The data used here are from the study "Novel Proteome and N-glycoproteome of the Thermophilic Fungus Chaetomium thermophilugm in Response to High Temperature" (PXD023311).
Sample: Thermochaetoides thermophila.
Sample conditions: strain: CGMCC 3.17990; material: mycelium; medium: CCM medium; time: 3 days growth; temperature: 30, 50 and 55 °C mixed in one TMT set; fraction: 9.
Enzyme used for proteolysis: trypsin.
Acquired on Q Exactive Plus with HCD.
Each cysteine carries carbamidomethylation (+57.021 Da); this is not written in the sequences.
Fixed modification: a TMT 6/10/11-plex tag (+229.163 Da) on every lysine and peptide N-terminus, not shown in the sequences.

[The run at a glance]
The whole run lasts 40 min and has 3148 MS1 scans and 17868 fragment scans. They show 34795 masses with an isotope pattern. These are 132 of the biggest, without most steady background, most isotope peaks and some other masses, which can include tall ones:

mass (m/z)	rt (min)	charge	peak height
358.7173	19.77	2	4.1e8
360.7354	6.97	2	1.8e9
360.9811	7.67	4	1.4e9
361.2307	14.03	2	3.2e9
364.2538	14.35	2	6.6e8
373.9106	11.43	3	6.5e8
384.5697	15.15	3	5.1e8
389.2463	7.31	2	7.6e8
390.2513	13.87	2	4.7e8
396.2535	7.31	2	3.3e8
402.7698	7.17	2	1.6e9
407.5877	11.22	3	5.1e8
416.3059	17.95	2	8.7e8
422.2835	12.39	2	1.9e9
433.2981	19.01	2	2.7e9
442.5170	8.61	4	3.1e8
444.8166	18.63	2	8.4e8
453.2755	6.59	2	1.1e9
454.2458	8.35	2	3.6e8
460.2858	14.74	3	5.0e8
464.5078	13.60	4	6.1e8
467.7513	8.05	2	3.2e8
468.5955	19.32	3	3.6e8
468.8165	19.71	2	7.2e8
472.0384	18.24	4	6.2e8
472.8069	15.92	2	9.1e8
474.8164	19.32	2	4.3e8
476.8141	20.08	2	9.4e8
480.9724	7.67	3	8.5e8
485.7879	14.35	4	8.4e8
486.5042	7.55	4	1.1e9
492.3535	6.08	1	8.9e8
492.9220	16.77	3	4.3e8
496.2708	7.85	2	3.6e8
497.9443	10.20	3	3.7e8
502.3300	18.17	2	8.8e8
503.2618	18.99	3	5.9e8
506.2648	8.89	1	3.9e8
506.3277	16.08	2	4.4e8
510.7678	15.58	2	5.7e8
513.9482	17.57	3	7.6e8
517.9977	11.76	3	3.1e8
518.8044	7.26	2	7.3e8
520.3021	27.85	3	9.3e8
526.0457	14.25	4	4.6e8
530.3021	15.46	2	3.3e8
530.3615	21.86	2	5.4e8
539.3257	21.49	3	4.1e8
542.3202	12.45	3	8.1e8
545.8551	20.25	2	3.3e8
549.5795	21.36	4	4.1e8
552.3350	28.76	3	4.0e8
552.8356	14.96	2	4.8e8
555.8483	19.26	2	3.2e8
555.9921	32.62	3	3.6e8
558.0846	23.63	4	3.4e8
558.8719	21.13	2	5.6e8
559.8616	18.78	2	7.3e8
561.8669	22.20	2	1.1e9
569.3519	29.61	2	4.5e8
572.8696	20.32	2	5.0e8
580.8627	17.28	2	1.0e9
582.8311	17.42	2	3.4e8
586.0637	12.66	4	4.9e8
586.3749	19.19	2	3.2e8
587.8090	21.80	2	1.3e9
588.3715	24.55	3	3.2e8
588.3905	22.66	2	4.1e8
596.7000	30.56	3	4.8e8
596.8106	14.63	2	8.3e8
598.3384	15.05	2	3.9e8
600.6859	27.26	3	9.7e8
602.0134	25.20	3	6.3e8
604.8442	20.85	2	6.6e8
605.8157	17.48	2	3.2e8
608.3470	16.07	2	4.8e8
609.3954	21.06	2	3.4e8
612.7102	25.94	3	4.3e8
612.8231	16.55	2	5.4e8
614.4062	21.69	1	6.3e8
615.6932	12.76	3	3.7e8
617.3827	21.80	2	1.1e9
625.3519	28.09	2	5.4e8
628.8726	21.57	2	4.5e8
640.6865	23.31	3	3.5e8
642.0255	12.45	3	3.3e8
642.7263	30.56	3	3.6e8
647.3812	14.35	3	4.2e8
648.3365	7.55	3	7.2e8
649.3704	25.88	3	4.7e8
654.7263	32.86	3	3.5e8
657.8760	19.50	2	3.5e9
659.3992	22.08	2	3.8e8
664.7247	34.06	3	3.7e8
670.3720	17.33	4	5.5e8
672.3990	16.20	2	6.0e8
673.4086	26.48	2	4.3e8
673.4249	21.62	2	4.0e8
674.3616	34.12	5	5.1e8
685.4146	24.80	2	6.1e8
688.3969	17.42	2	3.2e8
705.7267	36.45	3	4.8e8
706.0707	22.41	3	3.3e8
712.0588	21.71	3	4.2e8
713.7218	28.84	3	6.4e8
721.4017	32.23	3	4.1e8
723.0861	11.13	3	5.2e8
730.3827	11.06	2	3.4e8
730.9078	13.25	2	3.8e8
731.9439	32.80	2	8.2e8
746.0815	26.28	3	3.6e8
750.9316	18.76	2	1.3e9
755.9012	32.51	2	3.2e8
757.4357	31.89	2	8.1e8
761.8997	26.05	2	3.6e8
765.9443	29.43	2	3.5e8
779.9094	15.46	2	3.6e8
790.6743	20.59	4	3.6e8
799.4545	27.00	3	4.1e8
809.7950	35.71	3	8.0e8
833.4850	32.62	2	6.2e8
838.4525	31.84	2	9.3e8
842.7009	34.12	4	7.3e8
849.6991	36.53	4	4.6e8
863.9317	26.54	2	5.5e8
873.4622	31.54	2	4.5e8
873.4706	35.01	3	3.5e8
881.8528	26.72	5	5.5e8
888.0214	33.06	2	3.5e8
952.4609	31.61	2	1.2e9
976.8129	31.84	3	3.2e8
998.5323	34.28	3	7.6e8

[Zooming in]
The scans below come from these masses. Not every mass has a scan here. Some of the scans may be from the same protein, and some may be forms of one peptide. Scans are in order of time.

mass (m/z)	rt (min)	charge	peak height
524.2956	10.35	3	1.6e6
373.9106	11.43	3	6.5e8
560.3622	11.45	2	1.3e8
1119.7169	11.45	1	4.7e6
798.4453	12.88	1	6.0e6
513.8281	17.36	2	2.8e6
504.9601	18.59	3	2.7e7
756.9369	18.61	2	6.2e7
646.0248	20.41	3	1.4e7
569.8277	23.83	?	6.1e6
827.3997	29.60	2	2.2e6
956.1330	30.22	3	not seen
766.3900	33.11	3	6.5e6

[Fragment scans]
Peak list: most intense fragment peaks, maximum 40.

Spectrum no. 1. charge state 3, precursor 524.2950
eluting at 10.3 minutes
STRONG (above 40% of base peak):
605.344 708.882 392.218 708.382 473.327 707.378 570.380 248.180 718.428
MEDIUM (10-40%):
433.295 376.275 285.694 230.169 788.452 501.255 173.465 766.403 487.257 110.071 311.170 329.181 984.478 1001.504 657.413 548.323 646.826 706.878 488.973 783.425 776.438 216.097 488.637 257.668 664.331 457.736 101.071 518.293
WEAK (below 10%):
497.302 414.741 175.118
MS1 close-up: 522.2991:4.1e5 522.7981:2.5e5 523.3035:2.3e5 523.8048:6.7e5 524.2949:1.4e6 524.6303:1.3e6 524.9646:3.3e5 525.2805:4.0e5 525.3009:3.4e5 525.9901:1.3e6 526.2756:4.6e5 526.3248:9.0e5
Fragment assignments: 376.275 (y1); 473.327 (y2); 570.380 (y3); 285.694 (y3²⁺); 657.413 (y4); 788.452 (y5); 257.668 (b2²⁺); 783.425 (b5); 392.218 (b5²⁺); 457.736 (b6²⁺); 1001.504 (b7); 501.255 (b7²⁺); 497.302 (b2-NH3); 766.403 (b5-NH3); 984.478 (b7-NH3); 518.293 (p-H2O³⁺); 101.071 (immonium Q); 230.169 (tag ion)
Possible sequences:
1) QRPGDMSPPK (99%)
From: Protein kinase domain-containing protein (CTHT_0023500, G0S4T9, Chaetomium thermophilum)

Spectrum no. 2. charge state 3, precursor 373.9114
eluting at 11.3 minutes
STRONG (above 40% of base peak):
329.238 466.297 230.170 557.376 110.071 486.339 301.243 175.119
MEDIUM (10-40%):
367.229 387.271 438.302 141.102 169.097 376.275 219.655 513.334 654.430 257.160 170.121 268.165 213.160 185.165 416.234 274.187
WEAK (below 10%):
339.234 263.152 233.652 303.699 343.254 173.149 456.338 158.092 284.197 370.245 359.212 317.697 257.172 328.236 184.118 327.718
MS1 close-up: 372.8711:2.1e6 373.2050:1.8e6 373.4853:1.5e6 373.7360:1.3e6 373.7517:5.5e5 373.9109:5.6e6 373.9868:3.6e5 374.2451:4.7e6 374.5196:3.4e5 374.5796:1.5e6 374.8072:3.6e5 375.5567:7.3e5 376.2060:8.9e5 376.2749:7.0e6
Fragment assignments: 175.119 (y1); 274.187 (y2); 387.271 (y3); 486.339 (y4); 557.376 (y5); 654.430 (y6); 327.718 (y6²⁺); 329.238 (b1); 466.297 (b2); 233.652 (b2²⁺); 317.697 (b4²⁺); 367.229 (b5²⁺); 158.092 (y1-NH3); 257.160 (y2-NH3); 370.245 (y3-NH3); 301.243 (a1); 438.302 (a2); 141.102 (int(PA-CO)); 169.097 (int(PA)); 185.165 (int(VI-CO)); 213.160 (int(VI)); 268.165 (int(PAV)); 284.197 (int(AVI)); 110.071 (immonium H); 230.170 (tag ion)
Possible sequences:
1) VHPAVIVR (99%)
From: 60S ribosomal protein l23-like protein (CTHT_0074440, G0SI44, Chaetomium thermophilum)

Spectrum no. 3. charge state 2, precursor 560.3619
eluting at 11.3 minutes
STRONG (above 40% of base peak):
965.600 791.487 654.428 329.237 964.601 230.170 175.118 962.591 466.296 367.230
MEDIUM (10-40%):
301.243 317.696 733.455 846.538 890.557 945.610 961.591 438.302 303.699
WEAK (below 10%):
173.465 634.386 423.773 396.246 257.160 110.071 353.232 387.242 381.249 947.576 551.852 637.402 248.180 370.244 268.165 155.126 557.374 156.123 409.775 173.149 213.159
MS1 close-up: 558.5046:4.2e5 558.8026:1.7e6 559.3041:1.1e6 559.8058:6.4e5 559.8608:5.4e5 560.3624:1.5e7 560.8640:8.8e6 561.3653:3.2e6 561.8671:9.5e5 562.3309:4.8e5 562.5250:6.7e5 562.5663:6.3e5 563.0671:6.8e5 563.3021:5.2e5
Same neutral mass as scan 2, at another charge and at about the same time. The peaks in common include scan 2's b1, b2, b4²⁺, b5²⁺, y1, y5 and y6.
Fragment assignments: 175.118 (y1); 557.374 (y5); 654.428 (y6); 791.487 (y7); 396.246 (y7²⁺); 329.237 (b1); 466.296 (b2); 634.386 (b4); 317.696 (b4²⁺); 733.455 (b5); 367.230 (b5²⁺); 846.538 (b6); 423.773 (b6²⁺); 945.610 (b7); 257.160 (y2-NH3); 370.244 (y3-NH3); 637.402 (y6-NH3); 301.243 (a1); 438.302 (a2); 551.852 (p-NH3²⁺); 213.159 (int(VI)); 268.165 (int(PAV)); 381.249 (int(PAVI)); 110.071 (immonium H); 230.170 (tag ion)
Possible sequences:
1) VHPAVIVR (99%)
From: 60S ribosomal protein l23-like protein (CTHT_0074440, G0SI44, Chaetomium thermophilum)

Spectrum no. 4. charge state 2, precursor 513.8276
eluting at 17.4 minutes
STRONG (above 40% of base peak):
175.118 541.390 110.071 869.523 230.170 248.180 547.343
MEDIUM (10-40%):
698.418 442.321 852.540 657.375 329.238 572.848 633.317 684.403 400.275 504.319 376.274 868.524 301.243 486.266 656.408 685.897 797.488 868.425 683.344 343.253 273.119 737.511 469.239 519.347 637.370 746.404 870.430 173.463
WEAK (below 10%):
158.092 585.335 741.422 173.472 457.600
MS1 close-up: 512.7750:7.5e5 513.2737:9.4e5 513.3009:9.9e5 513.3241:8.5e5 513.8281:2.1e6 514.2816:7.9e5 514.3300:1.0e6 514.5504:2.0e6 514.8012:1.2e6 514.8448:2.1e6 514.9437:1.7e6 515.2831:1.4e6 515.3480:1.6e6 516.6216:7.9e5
Fragment assignments: 175.118 (y1); 486.266 (y4); 585.335 (y5); 698.418 (y6); 329.238 (b1); 442.321 (b2); 541.390 (b3); 737.511 (b5); 852.540 (b6); 158.092 (y1-NH3); 273.119 (y2-NH3); 469.239 (y4-NH3); 301.243 (a1); 230.170 (tag ion)
Possible sequences:
1) VIVPVDR (98%)
From: U6 snRNA phosphodiesterase (USB1, G0SCV8, Chaetomium thermophilum)

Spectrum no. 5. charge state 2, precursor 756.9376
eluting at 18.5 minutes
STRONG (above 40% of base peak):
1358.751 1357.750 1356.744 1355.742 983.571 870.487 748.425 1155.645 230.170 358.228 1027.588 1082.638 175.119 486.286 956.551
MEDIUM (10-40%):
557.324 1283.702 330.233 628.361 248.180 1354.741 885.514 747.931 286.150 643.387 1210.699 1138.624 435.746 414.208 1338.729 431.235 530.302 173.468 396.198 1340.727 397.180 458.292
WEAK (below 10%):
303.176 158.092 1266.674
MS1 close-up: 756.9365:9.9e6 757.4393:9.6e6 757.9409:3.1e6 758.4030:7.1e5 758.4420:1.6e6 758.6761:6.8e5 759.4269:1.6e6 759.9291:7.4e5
Fragment assignments: 175.119 (y1); 303.176 (y2); 431.235 (y3); 530.302 (y4); 643.387 (y5); 885.514 (y7); 956.551 (y8); 1027.588 (y9); 1155.645 (y10); 358.228 (b1); 486.286 (b2); 557.324 (b3); 628.361 (b4); 870.487 (b6); 983.571 (b7); 1082.638 (b8); 1210.699 (b9); 158.092 (y1-NH3); 286.150 (y2-NH3); 414.208 (y3-NH3); 1138.624 (y10-NH3); 330.233 (a1); 458.292 (a2); 747.931 (p-H2O²⁺); 748.425 (p-NH3²⁺); 230.170 (tag ion)
Possible sequences:
1) QQAAELLVQQR (99%)
From: MICOS complex subunit mic19 (CTHT_0012250, G0S140, Chaetomium thermophilum)

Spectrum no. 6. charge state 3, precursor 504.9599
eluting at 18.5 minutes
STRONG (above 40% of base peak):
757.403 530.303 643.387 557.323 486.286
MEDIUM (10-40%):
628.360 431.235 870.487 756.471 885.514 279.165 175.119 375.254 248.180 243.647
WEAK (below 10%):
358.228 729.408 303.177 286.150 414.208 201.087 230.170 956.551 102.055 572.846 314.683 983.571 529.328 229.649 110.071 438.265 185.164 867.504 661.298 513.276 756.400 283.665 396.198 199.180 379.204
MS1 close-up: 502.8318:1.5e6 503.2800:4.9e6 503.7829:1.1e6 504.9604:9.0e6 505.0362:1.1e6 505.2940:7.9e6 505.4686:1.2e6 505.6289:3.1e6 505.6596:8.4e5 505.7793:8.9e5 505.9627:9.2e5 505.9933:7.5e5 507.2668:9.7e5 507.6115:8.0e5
Same neutral mass as scan 5, at another charge and at about the same time. The peaks in common include that scan's b7, y1, y2, y3, y4, y5, y7 and y8.
Fragment assignments: 175.119 (y1); 303.177 (y2); 431.235 (y3); 530.303 (y4); 643.387 (y5); 756.471 (y6); 885.514 (y7); 956.551 (y8); 358.228 (b1); 486.286 (b2); 557.323 (b3); 628.360 (b4); 757.403 (b5); 870.487 (b6); 983.571 (b7); 286.150 (y2-NH3); 414.208 (y3-NH3); 513.276 (y4-NH3); 867.504 (y7-H2O); 529.328 (a3); 729.408 (a5); 201.087 (int(AE)); 102.055 (immonium E); 230.170 (tag ion)
Possible sequences:
1) QQAAELLVQQR (99%)
From: MICOS complex subunit mic19 (CTHT_0012250, G0S140, Chaetomium thermophilum)

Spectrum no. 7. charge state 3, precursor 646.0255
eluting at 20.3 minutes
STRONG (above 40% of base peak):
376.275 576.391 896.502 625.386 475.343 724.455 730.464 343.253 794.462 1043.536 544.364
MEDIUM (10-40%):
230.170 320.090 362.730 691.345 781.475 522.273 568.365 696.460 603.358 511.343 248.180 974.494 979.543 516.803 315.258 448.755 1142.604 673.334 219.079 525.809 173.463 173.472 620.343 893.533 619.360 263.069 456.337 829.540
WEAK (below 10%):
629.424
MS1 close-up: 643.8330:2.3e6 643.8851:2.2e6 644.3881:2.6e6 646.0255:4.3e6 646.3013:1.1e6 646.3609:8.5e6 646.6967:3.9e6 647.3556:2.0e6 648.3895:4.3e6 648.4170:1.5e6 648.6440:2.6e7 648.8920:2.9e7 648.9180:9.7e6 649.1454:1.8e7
Fragment assignments: 376.275 (y1); 475.343 (y2); 576.391 (y3); 794.462 (y5); 893.533 (y6); 343.253 (b1); 511.343 (b3); 568.365 (b4); 625.386 (b5); 724.455 (b6); 781.475 (b7); 896.502 (b8); 1043.536 (b9); 1142.604 (b10); 730.464 (y5-CH4SO); 979.543 (b9-CH4SO); 315.258 (a1); 696.460 (a6); 219.079 (int(M(ox)A)); 263.069 (int(DM(ox))); 320.090 (int(GDM(ox))); 230.170 (tag ion)
Possible sequences:
1) LPAGGVGDM(ox)VM(ox)ATVK (99%)
From: 60S ribosomal protein l23-like protein (CTHT_0074440, G0SI44, Chaetomium thermophilum)

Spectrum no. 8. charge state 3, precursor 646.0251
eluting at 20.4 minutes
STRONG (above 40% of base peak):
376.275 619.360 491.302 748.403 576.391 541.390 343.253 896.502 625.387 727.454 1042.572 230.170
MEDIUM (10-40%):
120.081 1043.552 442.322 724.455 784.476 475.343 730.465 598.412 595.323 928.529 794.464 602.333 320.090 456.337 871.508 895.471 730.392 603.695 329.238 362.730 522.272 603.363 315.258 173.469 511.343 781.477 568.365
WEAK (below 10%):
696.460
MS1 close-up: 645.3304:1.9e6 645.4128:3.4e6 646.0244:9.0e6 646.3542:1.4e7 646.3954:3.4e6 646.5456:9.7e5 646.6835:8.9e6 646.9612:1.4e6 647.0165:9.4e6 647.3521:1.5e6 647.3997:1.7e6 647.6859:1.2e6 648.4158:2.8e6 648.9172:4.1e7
The same precursor as scan 7 and at about the same time. Shared peaks include that scan's b5, b6, b7, b8, y1, y2, y3 and y5.
Fragment assignments: 376.275 (y1); 475.343 (y2); 576.391 (y3); 794.464 (y5); 343.253 (b1); 511.343 (b3); 568.365 (b4); 625.387 (b5); 724.455 (b6); 781.477 (b7); 896.502 (b8); 730.465 (y5-CH4SO); 315.258 (a1); 696.460 (a6); 320.090 (int(GDM(ox))); 230.170 (tag ion)
Possible sequences:
1) LPAGGVGDM(ox)VM(ox)ATVK (99%)
From: 60S ribosomal protein l23-like protein (CTHT_0074440, G0SI44, Chaetomium thermophilum)

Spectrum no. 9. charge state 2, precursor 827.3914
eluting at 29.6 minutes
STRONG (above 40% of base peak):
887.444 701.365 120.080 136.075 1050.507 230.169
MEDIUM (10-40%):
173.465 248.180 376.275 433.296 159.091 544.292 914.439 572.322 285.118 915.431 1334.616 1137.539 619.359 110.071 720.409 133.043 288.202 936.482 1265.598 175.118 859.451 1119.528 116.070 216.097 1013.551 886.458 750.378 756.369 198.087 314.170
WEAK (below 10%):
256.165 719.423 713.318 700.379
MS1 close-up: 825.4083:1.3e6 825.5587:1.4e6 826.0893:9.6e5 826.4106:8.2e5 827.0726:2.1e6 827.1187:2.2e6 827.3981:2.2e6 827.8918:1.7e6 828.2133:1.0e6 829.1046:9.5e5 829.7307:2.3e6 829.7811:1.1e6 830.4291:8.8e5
Fragment assignments: 116.070 (y1); 572.322 (b3); 701.365 (b4); 887.444 (b5); 1050.507 (b6); 1137.539 (b7); 1265.598 (b8); 1119.528 (b7-H2O); 859.451 (a5); 133.043 (immonium C(cam)); 136.075 (immonium Y); 159.091 (immonium W); 230.169 (tag ion)
Possible sequences:
1) VQN(deam)EWYSQCIP (80%)
2) VQ(deam)NEWYSQCIP (15%)
The site of the modification is ambiguous.
From: lytic cellulose monooxygenase (C4-dehydrogenating) (CTHT_0000930, G0RYX6, Chaetomium thermophilum)

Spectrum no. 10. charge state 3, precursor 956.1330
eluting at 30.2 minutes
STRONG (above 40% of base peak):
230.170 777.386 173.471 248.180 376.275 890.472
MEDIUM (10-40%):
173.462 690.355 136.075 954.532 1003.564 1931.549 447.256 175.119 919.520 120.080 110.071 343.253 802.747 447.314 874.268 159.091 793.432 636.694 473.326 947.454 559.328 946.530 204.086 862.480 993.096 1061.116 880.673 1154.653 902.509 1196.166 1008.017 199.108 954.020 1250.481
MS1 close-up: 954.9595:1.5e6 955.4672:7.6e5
Fragment assignments: nothing assigned
Possible sequences: unidentified

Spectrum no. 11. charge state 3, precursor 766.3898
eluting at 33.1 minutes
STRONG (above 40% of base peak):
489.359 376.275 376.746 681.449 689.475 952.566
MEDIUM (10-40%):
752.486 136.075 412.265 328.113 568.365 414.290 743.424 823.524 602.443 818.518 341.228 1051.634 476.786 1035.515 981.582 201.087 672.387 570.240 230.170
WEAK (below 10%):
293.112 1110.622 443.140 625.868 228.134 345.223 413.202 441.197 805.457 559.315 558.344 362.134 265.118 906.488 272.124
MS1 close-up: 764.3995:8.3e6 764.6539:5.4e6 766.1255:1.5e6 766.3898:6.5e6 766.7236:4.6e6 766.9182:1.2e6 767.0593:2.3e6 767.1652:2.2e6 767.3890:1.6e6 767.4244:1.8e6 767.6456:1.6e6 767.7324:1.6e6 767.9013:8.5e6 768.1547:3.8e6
Fragment assignments: 345.223 (y3); 559.315 (y5); 805.457 (y7); 558.344 (b3); 672.387 (b4); 743.424 (b5); 906.488 (b6); 136.075 (immonium Y); 230.170 (tag ion)
Possible sequences:
1) VTQNAYENLDDFVVDVAR (90%)
From: Uncharacterized protein (CTHT_0016300, G0S281, Chaetomium thermophilum)

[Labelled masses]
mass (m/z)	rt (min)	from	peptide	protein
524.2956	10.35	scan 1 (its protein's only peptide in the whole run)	QRPGDMSPPK	Protein kinase domain-containing protein (G0S4T9) (rests on one peptide)
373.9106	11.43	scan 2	VHPAVIVR	60S ribosomal protein l23-like protein (G0SI44)
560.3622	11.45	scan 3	VHPAVIVR	60S ribosomal protein l23-like protein (G0SI44)
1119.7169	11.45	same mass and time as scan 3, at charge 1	VHPAVIVR	60S ribosomal protein l23-like protein (G0SI44)
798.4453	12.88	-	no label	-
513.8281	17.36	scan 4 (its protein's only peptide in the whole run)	VIVPVDR	USB1 (rests on one peptide)
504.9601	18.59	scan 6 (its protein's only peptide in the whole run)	QQAAELLVQQR	MICOS complex subunit mic19 (G0S140) (rests on one peptide)
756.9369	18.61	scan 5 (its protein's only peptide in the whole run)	QQAAELLVQQR	MICOS complex subunit mic19 (G0S140) (rests on one peptide)
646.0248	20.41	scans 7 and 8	LPAGGVGDM(ox)VM(ox)ATVK	60S ribosomal protein l23-like protein (G0SI44)
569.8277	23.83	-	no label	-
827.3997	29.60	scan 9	VQN(deam)EWYSQCIP (site uncertain)	lytic cellulose monooxygenase (C4-dehydrogenating) (G0RYX6)
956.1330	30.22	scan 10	no label	-
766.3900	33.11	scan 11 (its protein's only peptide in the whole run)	VTQNAYENLDDFVVDVAR	Uncharacterized protein (G0S281) (rests on one peptide)

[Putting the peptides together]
- Scans 2, 3, 7 and 8: 2 peptides of 60S ribosomal protein l23-like protein (CTHT_0074440, G0SI44, Chaetomium thermophilum). These scans cover residues 51-65 and 75-82 of its 139 residues.